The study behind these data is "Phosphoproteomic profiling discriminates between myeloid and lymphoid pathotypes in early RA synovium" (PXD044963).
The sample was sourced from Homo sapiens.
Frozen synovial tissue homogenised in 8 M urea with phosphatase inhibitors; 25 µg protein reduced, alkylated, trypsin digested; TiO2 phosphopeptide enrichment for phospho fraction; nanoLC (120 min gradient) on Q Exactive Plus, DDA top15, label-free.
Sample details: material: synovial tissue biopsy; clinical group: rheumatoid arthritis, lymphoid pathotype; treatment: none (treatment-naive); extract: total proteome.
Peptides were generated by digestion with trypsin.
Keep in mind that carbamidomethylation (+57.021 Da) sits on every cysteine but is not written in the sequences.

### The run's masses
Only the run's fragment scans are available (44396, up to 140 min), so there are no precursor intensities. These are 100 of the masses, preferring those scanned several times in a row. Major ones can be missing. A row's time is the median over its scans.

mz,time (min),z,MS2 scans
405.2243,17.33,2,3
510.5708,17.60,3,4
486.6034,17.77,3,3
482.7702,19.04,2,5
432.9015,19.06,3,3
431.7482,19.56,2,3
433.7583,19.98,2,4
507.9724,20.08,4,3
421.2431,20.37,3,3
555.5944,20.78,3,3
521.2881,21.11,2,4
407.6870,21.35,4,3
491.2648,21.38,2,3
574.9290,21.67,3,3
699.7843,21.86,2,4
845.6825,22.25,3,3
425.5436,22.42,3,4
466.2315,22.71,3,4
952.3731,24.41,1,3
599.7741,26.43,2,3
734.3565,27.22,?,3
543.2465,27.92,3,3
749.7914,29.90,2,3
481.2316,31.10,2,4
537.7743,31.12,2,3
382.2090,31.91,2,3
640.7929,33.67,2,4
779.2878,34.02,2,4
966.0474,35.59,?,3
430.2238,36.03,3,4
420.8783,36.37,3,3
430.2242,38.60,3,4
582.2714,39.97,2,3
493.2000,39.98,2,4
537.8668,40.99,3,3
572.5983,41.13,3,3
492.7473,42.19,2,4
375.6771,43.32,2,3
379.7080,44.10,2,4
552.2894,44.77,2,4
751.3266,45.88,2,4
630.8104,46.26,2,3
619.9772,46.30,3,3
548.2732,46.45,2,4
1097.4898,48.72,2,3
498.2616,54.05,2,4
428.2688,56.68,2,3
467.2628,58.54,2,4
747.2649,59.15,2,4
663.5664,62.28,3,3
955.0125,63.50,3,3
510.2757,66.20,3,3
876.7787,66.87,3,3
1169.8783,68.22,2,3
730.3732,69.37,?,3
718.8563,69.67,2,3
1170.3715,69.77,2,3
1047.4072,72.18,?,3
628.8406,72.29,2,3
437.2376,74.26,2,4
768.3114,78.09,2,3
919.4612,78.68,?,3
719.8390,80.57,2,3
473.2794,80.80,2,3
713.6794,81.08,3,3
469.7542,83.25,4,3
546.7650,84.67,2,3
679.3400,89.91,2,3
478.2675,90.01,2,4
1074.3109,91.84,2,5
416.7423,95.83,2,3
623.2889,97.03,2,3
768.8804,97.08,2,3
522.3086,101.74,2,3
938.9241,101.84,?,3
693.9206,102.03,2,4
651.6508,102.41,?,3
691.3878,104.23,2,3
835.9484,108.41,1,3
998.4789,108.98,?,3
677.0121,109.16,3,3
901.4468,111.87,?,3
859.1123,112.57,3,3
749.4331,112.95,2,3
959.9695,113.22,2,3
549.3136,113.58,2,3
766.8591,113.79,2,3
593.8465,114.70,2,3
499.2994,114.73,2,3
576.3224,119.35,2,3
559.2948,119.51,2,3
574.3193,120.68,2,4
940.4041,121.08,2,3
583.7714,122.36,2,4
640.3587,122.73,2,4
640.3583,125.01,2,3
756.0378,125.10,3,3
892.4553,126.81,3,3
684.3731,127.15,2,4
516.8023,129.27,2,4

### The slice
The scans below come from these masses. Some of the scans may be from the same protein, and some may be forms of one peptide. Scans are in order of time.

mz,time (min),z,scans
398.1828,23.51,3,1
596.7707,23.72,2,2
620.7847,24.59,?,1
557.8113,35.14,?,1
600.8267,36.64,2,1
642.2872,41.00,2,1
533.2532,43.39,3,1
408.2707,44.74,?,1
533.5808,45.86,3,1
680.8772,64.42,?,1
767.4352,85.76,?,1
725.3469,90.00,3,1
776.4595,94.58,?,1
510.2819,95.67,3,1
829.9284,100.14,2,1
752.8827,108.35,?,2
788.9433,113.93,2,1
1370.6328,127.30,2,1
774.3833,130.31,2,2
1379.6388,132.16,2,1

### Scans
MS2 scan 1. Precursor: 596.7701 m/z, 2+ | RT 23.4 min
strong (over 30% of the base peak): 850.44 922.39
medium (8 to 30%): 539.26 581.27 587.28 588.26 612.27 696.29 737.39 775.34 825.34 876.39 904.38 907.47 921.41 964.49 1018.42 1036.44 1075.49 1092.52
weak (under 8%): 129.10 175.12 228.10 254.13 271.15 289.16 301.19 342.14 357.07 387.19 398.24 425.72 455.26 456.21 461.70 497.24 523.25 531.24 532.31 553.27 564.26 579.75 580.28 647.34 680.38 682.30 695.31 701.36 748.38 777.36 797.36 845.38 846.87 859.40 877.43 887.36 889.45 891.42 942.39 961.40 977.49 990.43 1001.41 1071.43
Assigned peaks:
  175.12 y1 +R
  289.16 y3 +GG
  581.27 y5 +YQ[Deamidated]
  696.29 y6 +D
  825.34 y7 +E
  922.39 y8 +P
  461.70 y8++
  271.15 b2 +NR
  497.24 b4 +PE
  612.27 b5 +D
  775.34 b6 +Y
  904.38 b7 +Q[Deamidated]
  961.40 b8 +G
  1018.42 b9 +G
  531.24 y9-NH3++
  254.13 b2-NH3
  887.36 b7-NH3
  1001.41 b9-NH3
  990.43 a9
  588.26 precursor-NH3++
Proposed sequence: NRPEDYQ[Deamidated]GGR
Confidence: 99%
Protein: Protein disulfide-isomerase A6 (PDIA6, Q15084)

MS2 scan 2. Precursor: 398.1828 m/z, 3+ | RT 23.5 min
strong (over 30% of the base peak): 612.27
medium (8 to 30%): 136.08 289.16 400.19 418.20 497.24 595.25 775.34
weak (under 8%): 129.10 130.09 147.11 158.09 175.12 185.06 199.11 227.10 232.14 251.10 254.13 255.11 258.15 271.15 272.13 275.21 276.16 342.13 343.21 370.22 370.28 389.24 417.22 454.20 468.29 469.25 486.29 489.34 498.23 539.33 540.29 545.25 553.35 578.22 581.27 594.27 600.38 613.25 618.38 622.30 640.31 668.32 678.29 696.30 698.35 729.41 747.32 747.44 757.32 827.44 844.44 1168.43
The same neutral mass as scan 1, at another charge and at about the same time. Recurring here: that scan's b2, b4, b5, b6, y1, y3, y5 and y6.
Assigned peaks:
  175.12 y1 +R
  232.14 y2 +G
  289.16 y3 +G
  418.20 y4 +Q[Deamidated]
  581.27 y5 +Y
  696.30 y6 +D
  271.15 b2 +NR
  497.24 b4 +PE
  612.27 b5 +D
  775.34 b6 +Y
  158.09 y1-NH3
  272.13 y3-NH3
  400.19 y4-H2O
  678.29 y6-H2O
  254.13 b2-NH3
  594.27 b5-H2O
  595.25 b5-NH3
  757.32 b6-H2O
  469.25 a4
  199.11 internal PE-CO
  227.10 internal PE
  342.13 internal PED
  498.23 internal RPED
  136.08 imm(Y)
Proposed sequence: NRPEDYQ[Deamidated]GGR
Confidence: 99%
Protein: Protein disulfide-isomerase A6 (PDIA6, Q15084)

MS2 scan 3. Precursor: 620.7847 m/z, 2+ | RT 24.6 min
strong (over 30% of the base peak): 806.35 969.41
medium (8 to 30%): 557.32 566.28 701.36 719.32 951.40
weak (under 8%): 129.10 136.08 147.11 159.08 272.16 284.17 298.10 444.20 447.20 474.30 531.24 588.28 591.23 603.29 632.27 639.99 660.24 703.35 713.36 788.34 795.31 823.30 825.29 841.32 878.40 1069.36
Assigned peaks:
  147.11 y1 +K
  284.17 y2 +H
  444.20 y3 +C
  531.24 y4 +S
  632.27 y5 +T
  719.32 y6 +S
  806.35 y7 +S
  969.41 y8 +Y
  159.08 b2 +TG
  272.16 b3 +I
  129.10 y1-H2O
  788.34 y7-H2O
  951.40 y8-H2O
  298.10 internal CH
  136.08 imm(Y)
Proposed sequence: TGIYSSTSCHK
Confidence: 99%
Protein: Pro-cathepsin H (CTSH, P09668)

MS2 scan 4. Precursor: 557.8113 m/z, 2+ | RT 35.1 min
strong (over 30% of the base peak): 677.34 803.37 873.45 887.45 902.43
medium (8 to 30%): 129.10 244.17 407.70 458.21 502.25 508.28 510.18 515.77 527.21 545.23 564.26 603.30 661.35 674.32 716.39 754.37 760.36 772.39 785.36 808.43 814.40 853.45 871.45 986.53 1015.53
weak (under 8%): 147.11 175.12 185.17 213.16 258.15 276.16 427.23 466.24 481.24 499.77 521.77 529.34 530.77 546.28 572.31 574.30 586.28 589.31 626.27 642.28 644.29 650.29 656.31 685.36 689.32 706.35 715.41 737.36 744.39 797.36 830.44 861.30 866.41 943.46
Assigned peaks:
  147.11 y1 +K
  244.17 y2 +P
  529.34 y5 +VSV
  715.41 y7 +AD
  830.44 y8 +D
  887.45 y9 +G
  1015.53 y10 +K
  508.28 y10++
  586.28 b6
  685.36 b7 +V
  772.39 b8 +S
  871.45 b9 +V
  129.10 y1-H2O
  499.77 y10-NH3++
  754.37 b8-H2O
  853.45 b9-H2O
  427.23 b9-H2O++
  744.39 a8
Proposed sequence: VKGDADVSVPK
Confidence: 90%
Protein: Neuroblast differentiation-associated protein AHNAK (AHNAK, Q09666)

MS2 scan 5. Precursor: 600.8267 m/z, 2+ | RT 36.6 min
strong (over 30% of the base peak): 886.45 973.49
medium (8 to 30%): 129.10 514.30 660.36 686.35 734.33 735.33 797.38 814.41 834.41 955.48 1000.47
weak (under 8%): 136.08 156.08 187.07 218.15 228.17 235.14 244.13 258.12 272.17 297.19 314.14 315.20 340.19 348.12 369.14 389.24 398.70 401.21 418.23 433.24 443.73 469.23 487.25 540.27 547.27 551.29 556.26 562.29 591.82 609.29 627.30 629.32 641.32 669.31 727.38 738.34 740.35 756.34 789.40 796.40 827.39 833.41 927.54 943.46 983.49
Assigned peaks:
  218.15 y2 +AK
  418.23 y4 +AE
  547.27 y5 +Q[Deamidated]
  660.36 y6 +L
  789.40 y7 +E
  886.45 y8 +P
  443.73 y8++
  973.49 y9 +S
  487.25 y9++
  551.29 y10++ +K
  228.17 b2 +VK
  315.20 b3 +S
  129.10 y1-H2O
  955.48 y9-H2O
  297.19 b3-H2O
  591.82 precursor-H2O++
  314.14 internal SPE
  340.19 internal PEL
  469.23 internal PELQ[Deamidated]
  540.27 internal PELQ[Deamidated]A
  669.31 internal PELQ[Deamidated]AE
Proposed sequence: VKSPELQ[Deamidated]AEAK
Confidence: 99%
Protein: Apolipoprotein A-II (APOA2, P02652)

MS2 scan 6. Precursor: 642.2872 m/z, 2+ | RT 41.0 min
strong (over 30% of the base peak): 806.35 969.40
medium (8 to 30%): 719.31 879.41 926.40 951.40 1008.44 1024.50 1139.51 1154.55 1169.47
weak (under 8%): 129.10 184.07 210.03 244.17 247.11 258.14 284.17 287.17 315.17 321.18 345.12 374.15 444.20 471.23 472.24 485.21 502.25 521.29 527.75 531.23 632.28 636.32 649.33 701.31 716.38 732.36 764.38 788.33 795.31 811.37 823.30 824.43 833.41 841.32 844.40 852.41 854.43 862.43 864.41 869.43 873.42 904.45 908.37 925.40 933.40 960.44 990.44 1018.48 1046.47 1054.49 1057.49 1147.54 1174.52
Against scan 3, the neutral mass is about 43.00 Da heavier. The peaks in common include that scan's y2, y3, y4, y5, y6, y7 and y8. Shifted by that mass: that scan's b3 to 315.17.
Assigned peaks:
  284.17 y2 +HK
  444.20 y3 +C
  531.23 y4 +S
  632.28 y5 +T
  719.31 y6 +S
  806.35 y7 +S
  969.40 y8 +Y
  485.21 y8++
  1139.51 y10 +GI
  315.17 b3 +[Carbamyl]-TGI
  129.10 y1-H2O
  701.31 y6-H2O
  788.33 y7-H2O
  951.40 y8-H2O
  184.07 b2-H2O
  287.17 a3
Proposed sequence: [Carbamyl]-TGIYSSTSCHK
Confidence: 90%
Protein: Pro-cathepsin H (CTSH, P09668)

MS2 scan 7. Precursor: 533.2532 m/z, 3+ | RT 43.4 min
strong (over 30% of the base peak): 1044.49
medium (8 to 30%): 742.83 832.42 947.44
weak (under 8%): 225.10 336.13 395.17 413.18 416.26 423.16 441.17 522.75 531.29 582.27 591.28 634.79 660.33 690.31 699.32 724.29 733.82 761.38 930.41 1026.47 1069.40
Assigned peaks:
  416.26 y3 +LQR
  531.29 y4 +D
  660.33 y5 +E
  761.38 y6 +T
  832.42 y7 +A
  947.44 y8 +D
  1044.49 y9 +P
  522.75 y9++
  591.28 y10++ +H
  634.79 y11++ +S
  699.32 y12++ +E
  742.83 y13++ +S
  930.41 y8-NH3
  1026.47 y9-H2O
  582.27 y10-H2O++
  690.31 y12-H2O++
  733.82 y13-H2O++
  225.10 internal SH
  441.17 internal SESH
Proposed sequence: LSESHPDATEDLQR
Confidence: 99%
Protein: Spectrin alpha chain, erythrocytic 1 (SPTA1, P02549)

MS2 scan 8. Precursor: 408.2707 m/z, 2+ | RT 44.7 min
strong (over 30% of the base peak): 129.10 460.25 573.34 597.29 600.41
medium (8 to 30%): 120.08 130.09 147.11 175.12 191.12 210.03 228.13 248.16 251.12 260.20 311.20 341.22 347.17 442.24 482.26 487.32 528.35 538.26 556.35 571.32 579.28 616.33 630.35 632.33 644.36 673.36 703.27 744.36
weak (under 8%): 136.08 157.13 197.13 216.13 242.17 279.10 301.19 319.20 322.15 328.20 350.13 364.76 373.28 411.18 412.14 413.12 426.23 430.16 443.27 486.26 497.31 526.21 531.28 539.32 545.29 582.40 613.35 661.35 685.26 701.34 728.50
Assigned peaks:
  147.11 y1 +K
  260.20 y2 +I
  373.28 y3 +L
  600.41 y5 +NI
  728.50 y6 +K
  364.76 y6++
  216.13 b2 +SK
  556.35 b5 +NIL
  129.10 y1-H2O
  130.09 y1-NH3
  426.23 b4-NH3
  539.32 b5-NH3
  528.35 a5
  341.22 internal NIL
Proposed sequence: SKNILIK
Confidence: 45%
Competing matches: KSINIIK (10%); KSLNLLK (10%)

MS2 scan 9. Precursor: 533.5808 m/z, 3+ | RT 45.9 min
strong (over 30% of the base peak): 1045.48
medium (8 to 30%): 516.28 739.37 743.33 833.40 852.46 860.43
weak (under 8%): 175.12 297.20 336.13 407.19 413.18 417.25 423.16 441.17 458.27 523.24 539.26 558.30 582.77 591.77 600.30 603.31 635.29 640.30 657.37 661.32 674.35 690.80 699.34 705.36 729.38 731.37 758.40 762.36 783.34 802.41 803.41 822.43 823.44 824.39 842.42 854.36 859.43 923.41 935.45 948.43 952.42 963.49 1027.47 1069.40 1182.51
Compared with scan 7, this peptide measures about 0.98 Da heavier. Shifted by that mass: scan 7's y3 to 417.25, y5 to 661.32, y6 to 762.36, y7 to 833.40, y8 to 948.43.
Assigned peaks:
  175.12 y1 +R
  417.25 y3 +LQ[Deamidated]
  661.32 y5 +ED
  762.36 y6 +T
  833.40 y7 +A
  948.43 y8 +D
  1045.48 y9 +P
  523.24 y9++
  591.77 y10++ +H
  635.29 y11++ +S
  743.33 y13++ +SE
  1027.47 y9-H2O
  582.77 y10-H2O++
  690.80 y12-H2O++
  441.17 internal SESH
Proposed sequence: LSESHPDATEDLQ[Deamidated]R
Confidence: 98%
Protein: Spectrin alpha chain, erythrocytic 1 (SPTA1, P02549)

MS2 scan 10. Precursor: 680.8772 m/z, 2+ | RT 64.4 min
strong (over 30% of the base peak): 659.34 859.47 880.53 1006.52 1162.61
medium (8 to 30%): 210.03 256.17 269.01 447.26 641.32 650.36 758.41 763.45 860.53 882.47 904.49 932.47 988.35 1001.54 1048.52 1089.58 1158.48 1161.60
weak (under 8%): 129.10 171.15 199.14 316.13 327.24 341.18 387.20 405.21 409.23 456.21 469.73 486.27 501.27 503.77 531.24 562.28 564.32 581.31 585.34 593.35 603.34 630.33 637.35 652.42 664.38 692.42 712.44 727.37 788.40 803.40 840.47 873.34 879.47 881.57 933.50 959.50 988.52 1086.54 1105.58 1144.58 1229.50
Assigned peaks:
  447.26 y4
  562.28 y5 +D
  659.34 y6 +P
  1006.52 y9 +FTV
  503.77 y9++
  1105.58 y10 +V
  1162.61 y11 +G
  199.14 b2 +VV
  256.17 b3 +G
  129.10 y1-H2O
  641.32 y6-H2O
  585.34 b6-H2O
  171.15 a2
  341.18 internal PDK
  456.21 internal PDKD
Proposed sequence: VVGVFTVPDKDGK
Confidence: 99%
Protein: Mitochondrial 10-formyltetrahydrofolate dehydrogenase (ALDH1L2, Q3SY69) (or a close relative)

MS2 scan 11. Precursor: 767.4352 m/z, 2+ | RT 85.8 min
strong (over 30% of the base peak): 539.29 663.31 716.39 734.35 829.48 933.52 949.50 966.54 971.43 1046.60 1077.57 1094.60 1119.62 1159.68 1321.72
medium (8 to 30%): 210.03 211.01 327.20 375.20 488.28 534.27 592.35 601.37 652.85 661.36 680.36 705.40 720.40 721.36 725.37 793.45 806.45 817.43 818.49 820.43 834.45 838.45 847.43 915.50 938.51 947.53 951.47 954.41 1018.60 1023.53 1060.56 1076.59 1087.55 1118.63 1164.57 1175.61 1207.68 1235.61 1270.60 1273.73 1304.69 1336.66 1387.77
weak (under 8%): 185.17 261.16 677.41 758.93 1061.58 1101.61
Assigned peaks:
  261.16 y2 +NK
  375.20 y3 +N
  488.28 y4 +L
  601.37 y5 +L
  716.39 y6 +D
  829.48 y7 +L
  966.54 y8 +H
  1094.60 y9 +Q
  1207.68 y10 +L
  1321.72 y11 +N
  661.36 y11++
  327.20 b3 +LVN
  705.40 b6 +LQH
  818.49 b7 +L
  933.52 b8 +D
  1046.60 b9 +L
  1159.68 b10 +L
  1273.73 b11 +N
  1387.77 b12 +N
  1076.59 y9-H2O
  1077.57 y9-NH3
  539.29 y9-NH3++
  1304.69 y11-NH3
  652.85 y11-NH3++
  185.17 a2
  677.41 a6
  1018.60 a9
  758.93 precursor-NH3++
Proposed sequence: LVNLQHLDLLNNK
Confidence: 90%
Protein: Leucine-rich repeat-containing protein 59 (LRRC59, Q96AG4)

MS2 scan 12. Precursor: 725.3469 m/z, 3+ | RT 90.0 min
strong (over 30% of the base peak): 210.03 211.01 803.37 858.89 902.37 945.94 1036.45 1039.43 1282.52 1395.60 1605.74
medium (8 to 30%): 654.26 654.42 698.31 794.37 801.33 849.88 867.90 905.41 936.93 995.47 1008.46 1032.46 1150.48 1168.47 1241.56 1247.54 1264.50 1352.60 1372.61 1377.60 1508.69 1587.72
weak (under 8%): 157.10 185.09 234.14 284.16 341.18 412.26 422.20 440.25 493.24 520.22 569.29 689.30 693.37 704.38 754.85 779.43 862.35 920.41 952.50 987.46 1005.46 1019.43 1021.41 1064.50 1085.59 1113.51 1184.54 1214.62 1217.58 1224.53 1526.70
Assigned peaks: no ion series assigned
Proposed sequence: unidentified

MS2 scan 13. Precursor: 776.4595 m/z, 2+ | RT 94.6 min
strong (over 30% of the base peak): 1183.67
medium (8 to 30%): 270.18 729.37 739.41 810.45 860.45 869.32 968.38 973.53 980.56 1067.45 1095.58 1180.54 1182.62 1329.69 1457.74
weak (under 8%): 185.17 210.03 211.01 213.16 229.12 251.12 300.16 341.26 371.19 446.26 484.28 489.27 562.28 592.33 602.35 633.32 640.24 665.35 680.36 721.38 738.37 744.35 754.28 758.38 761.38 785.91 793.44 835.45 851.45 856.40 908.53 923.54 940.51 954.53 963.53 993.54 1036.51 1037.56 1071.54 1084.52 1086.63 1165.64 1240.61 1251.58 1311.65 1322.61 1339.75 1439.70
Assigned peaks:
  562.28 y5
  633.32 y6 +A
  761.38 y7 +Q
  860.45 y8 +V
  973.53 y9 +I
  1086.63 y10 +I
  1183.67 y11 +P
  1339.75 y13 +GV
  213.16 b2 +VL
  270.18 b3 +G
  744.35 y7-NH3
  185.17 a2
Proposed sequence: VLGVPIIVQASQAEK
Confidence: 99%
Protein: RNA-binding protein 39 (RBM39, Q14498)

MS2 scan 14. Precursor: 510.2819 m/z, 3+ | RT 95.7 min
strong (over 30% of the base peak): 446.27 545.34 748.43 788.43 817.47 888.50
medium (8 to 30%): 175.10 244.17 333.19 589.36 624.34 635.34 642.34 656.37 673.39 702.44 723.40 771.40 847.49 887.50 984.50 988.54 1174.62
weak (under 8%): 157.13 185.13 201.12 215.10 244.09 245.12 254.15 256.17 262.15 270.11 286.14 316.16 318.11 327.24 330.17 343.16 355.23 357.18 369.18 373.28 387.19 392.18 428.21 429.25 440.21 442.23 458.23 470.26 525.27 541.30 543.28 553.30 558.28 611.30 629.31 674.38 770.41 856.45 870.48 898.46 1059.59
Assigned peaks:
  262.15 y2 +SR
  333.19 y3 +A
  446.27 y4 +L
  545.34 y5 +V
  673.39 y6 +Q
  788.43 y7 +N[Deamidated]
  887.50 y8 +V
  988.54 y9 +T
  1059.59 y10 +A
  1174.62 y11 +D
  185.13 b2 +LA
  256.17 b3 +A
  355.23 b4 +V
  470.26 b5 +D
  541.30 b6 +A
  642.34 b7 +T
  856.45 b9 +VN[Deamidated]
  984.50 b10 +Q
  245.12 y2-NH3
  316.16 y3-NH3
  429.25 y4-NH3
  656.37 y6-NH3
  770.41 y7-H2O
  771.40 y7-NH3
  624.34 b7-H2O
  723.40 b8-H2O
  157.13 a2
  327.24 a4
  201.12 internal TV
  215.10 internal VD
  244.09 internal N[Deamidated]Q
  286.14 internal AVD
  343.16 internal VN[Deamidated]Q
  357.18 internal AAVD
  387.19 internal VDAT
  442.23 internal VN[Deamidated]QV
Proposed sequence: LAAVDATVN[Deamidated]QVLASR
Confidence: 80%
Competing matches: LAAVDATVNQ[Deamidated]VLASR (20%)
Protein: Protein disulfide-isomerase A6 (PDIA6, Q15084)

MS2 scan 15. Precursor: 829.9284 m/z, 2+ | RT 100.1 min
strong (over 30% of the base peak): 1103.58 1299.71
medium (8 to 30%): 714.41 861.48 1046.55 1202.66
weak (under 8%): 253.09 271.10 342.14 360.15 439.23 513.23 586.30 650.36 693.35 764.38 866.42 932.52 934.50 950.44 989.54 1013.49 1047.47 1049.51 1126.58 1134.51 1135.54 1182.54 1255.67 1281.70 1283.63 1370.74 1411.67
Assigned peaks:
  714.41 y6
  861.48 y7 +F
  932.52 y8 +A
  989.54 y9 +G
  1103.58 y11 +GG
  1202.66 y12 +V
  1299.71 y13 +P
  650.36 y13++
  1370.74 y14 +A
  360.15 b4
  1281.70 y13-H2O
  271.10 b3-H2O
  342.14 b4-H2O
  439.23 internal PVGGGA
Proposed sequence: [Carbamyl]-GSTAPVGGGAFPTIVER
Confidence: 85%
Protein: Protein disulfide-isomerase A6 (PDIA6, Q15084)

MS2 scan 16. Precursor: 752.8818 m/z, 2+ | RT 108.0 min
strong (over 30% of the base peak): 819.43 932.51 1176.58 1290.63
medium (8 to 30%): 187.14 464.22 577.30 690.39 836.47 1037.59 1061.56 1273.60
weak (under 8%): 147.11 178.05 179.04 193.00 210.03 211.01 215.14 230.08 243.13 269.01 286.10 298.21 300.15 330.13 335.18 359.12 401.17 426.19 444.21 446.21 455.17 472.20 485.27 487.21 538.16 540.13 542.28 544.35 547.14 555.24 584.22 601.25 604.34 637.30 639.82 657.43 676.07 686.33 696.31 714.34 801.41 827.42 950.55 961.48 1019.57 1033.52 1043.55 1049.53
Assigned peaks:
  147.11 y1 +K
  335.18 y3 +GM
  464.22 y4 +E
  577.30 y5 +I
  690.39 y6 +I
  819.43 y7 +E
  932.51 y8 +L
  1061.56 y9 +E
  1176.58 y10 +D
  1290.63 y11 +N
  215.14 b2 +TL
  444.21 b4 +ND
  686.33 b6 +EL
  446.21 y4-H2O
  801.41 y7-H2O
  1043.55 y9-H2O
  1273.60 y11-NH3
  637.30 y11-NH3++
  426.19 b4-H2O
  555.24 b5-H2O
  187.14 a2
  230.08 internal ND
  243.13 internal EL
  300.15 internal IEG
  359.12 internal NDE
  472.20 internal LNDE
  487.21 internal DELE
Proposed sequence: TLNDELEIIEGMK
Confidence: 99%
Protein: 60 kDa heat shock protein, mitochondrial (HSPD1, P10809)

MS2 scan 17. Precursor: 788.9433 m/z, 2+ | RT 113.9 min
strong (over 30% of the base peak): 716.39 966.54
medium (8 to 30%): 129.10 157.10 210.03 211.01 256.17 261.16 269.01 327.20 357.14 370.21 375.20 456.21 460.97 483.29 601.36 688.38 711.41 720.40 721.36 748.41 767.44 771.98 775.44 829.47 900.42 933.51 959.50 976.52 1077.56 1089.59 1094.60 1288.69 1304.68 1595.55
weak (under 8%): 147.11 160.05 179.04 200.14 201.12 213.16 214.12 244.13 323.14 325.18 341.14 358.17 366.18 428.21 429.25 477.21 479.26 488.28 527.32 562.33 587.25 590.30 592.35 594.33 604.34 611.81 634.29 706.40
Compared with scan 11, the neutral mass is about 43.02 Da heavier. Recurring here: that scan's y2, y3, y4, y5, y6, y7, y8 and y9. Moved by the same mass: that scan's b6 to 748.41, b8 to 976.52, b9 to 1089.59.
Assigned peaks:
  147.11 y1 +K
  261.16 y2 +N
  375.20 y3 +N
  488.28 y4 +L
  601.36 y5 +L
  716.39 y6 +D
  829.47 y7 +L
  966.54 y8 +H
  1094.60 y9 +Q
  604.34 y10++ +L
  157.10 b1 +[Carbamyl]-L
  256.17 b2 +V
  370.21 b3 +N
  483.29 b4 +L
  748.41 b6 +QH
  976.52 b8 +LD
  1089.59 b9 +L
  244.13 y2-NH3
  358.17 y3-NH3
  1077.56 y9-NH3
  1304.68 y11-NH3
  594.33 b5-NH3
  959.50 b8-NH3
  129.10 a1
  214.12 internal VN
  327.20 internal VNL
  366.18 internal HLD
  479.26 internal HLDL
Proposed sequence: [Carbamyl]-LVNLQHLDLLNNK
Confidence: 85%
Protein: Leucine-rich repeat-containing protein 59 (LRRC59, Q96AG4)

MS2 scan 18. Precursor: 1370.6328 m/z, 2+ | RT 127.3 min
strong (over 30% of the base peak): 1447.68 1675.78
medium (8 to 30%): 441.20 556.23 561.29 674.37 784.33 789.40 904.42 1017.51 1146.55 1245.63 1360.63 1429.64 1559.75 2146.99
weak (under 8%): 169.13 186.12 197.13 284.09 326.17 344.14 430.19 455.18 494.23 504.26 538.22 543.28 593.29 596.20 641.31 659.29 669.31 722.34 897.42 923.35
Assigned peaks:
  504.26 y4
  561.29 y5 +G
  674.37 y6 +L
  789.40 y7 +D
  904.42 y8 +D
  1017.51 y9 +L
  1146.55 y10 +E
  1245.63 y11 +V
  1360.63 y12 +D
  1447.68 y13 +S
  1675.78 y15 +DL
  284.09 b3 +D[Dehydrated]GE
  494.23 b5 +LP
  593.29 b6 +V
  722.34 b7 +E
  543.28 y5-H2O
  169.13 internal PV-CO
  186.12 internal GK
  197.13 internal PV
  326.17 internal PVE
  344.14 internal VED
  430.19 internal GKDE
  441.20 internal PVED
  556.23 internal PVEDD
  669.31 internal PVEDDI
Proposed sequence: D[Dehydrated]GELPVEDDIDLSDVELDDLGKDEL
Confidence: 65%
Competing matches: DGE[Dehydrated]LPVEDDIDLSDVELDDLGKDEL (15%)
Protein: Protein disulfide-isomerase A6 (PDIA6, Q15084), if the peptide is right

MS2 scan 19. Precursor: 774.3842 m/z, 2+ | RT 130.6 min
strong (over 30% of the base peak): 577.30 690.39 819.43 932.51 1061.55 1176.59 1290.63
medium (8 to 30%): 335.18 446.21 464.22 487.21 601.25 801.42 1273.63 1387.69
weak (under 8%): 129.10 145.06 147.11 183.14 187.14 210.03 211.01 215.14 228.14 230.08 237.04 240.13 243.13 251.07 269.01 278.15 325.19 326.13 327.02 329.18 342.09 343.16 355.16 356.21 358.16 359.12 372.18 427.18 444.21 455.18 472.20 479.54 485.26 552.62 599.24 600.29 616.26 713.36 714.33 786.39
Compared with scan 16, this peptide measures about 43.00 Da heavier. The peaks in common include scan 16's y4, y5, y6, y7, y8, y9, y10 and y11.
Assigned peaks:
  147.11 y1 +K
  278.15 y2 +M
  335.18 y3 +G
  464.22 y4 +E
  577.30 y5 +I
  690.39 y6 +I
  819.43 y7 +E
  932.51 y8 +L
  1061.55 y9 +E
  1176.59 y10 +D
  1290.63 y11 +N
  145.06 b1 +[Carbamyl]-T
  616.26 b5
  129.10 y1-H2O
  801.42 y7-H2O
  240.13 b2-H2O
  355.16 b3-NH3
  215.14 internal EL-CO
  228.14 internal LN
  230.08 internal ND
  243.13 internal EL
  343.16 internal LND
  358.16 internal DEL
  359.12 internal NDE
  472.20 internal LNDE
  485.26 internal ELEI
Proposed sequence: [Carbamyl]-TLNDELEIIEGMK
Confidence: 85%
Protein: 60 kDa heat shock protein, mitochondrial (HSPD1, P10809)

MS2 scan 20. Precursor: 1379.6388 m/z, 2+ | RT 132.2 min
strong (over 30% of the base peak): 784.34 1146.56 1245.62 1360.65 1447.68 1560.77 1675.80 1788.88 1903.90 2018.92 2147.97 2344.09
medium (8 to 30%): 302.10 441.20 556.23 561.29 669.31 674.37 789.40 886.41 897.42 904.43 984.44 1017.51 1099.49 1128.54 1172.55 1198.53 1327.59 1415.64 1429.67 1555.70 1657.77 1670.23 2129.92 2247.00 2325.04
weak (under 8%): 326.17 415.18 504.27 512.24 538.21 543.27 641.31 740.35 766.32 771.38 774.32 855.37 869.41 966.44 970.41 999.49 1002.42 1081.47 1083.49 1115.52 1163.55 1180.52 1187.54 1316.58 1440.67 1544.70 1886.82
Assigned peaks:
  504.27 y4
  561.29 y5 +G
  674.37 y6 +L
  789.40 y7 +D
  904.43 y8 +D
  1017.51 y9 +L
  1146.56 y10 +E
  1245.62 y11 +V
  1360.65 y12 +D
  1447.68 y13 +S
  1560.77 y14 +L
  1675.80 y15 +D
  1788.88 y16 +I
  1903.90 y17 +D
  2018.92 y18 +D
  2147.97 y19 +E
  2344.09 y21 +PV
  1172.55 y21++
  302.10 b3 +DGE
  415.18 b4 +L
  512.24 b5 +P
  740.35 b7 +VE
  855.37 b8 +D
  970.41 b9 +D
  1083.49 b10 +I
  543.27 y5-H2O
  886.41 y8-H2O
  999.49 y9-H2O
  1128.54 y10-H2O
  1429.67 y13-H2O
  1657.77 y15-H2O
  1115.52 y20-NH3++
  1163.55 y21-H2O++
  326.17 internal PVE
  441.20 internal PVED
  556.23 internal PVEDD
  669.31 internal PVEDDI
Proposed sequence: DGELPVEDDIDLSDVELDDLGKDEL
Confidence: 99%
Protein: Protein disulfide-isomerase A6 (PDIA6, Q15084)

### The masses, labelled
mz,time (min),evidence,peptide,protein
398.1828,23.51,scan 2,NRPEDYQ[Deamidated]GGR,PDIA6
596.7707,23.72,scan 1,NRPEDYQ[Deamidated]GGR,PDIA6
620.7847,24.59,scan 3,TGIYSSTSCHK,CTSH
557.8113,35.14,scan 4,VKGDADVSVPK,AHNAK
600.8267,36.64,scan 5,VKSPELQ[Deamidated]AEAK,APOA2
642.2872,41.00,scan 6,[Carbamyl]-TGIYSSTSCHK,CTSH
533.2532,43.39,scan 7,LSESHPDATEDLQR,SPTA1
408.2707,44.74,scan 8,SKNILIK (only a guess),-
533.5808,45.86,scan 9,LSESHPDATEDLQ[Deamidated]R,SPTA1
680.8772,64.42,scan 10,VVGVFTVPDKDGK,ALDH1L2 (or a close relative)
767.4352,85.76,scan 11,LVNLQHLDLLNNK,LRRC59
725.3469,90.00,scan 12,no label,-
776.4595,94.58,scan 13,VLGVPIIVQASQAEK,RBM39
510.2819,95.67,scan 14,LAAVDATVN[Deamidated]QVLASR (site uncertain),PDIA6
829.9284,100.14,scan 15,[Carbamyl]-GSTAPVGGGAFPTIVER,PDIA6
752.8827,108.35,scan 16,TLNDELEIIEGMK,HSPD1
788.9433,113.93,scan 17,[Carbamyl]-LVNLQHLDLLNNK,LRRC59
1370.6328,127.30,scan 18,D[Dehydrated]GELPVEDDIDLSDVELDDLGKDEL (uncertain),"PDIA6, if the peptide is right"
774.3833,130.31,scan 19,[Carbamyl]-TLNDELEIIEGMK,HSPD1
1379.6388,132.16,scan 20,DGELPVEDDIDLSDVELDDLGKDEL,PDIA6

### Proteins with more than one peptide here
- Scans 1, 2, 14, 15 and 20: 4 peptides of Protein disulfide-isomerase A6 (PDIA6, Q15084). These scans cover residues 109-118, 217-231, 393-409 and 416-440 of its 440 residues. Scan 18 may belong here too.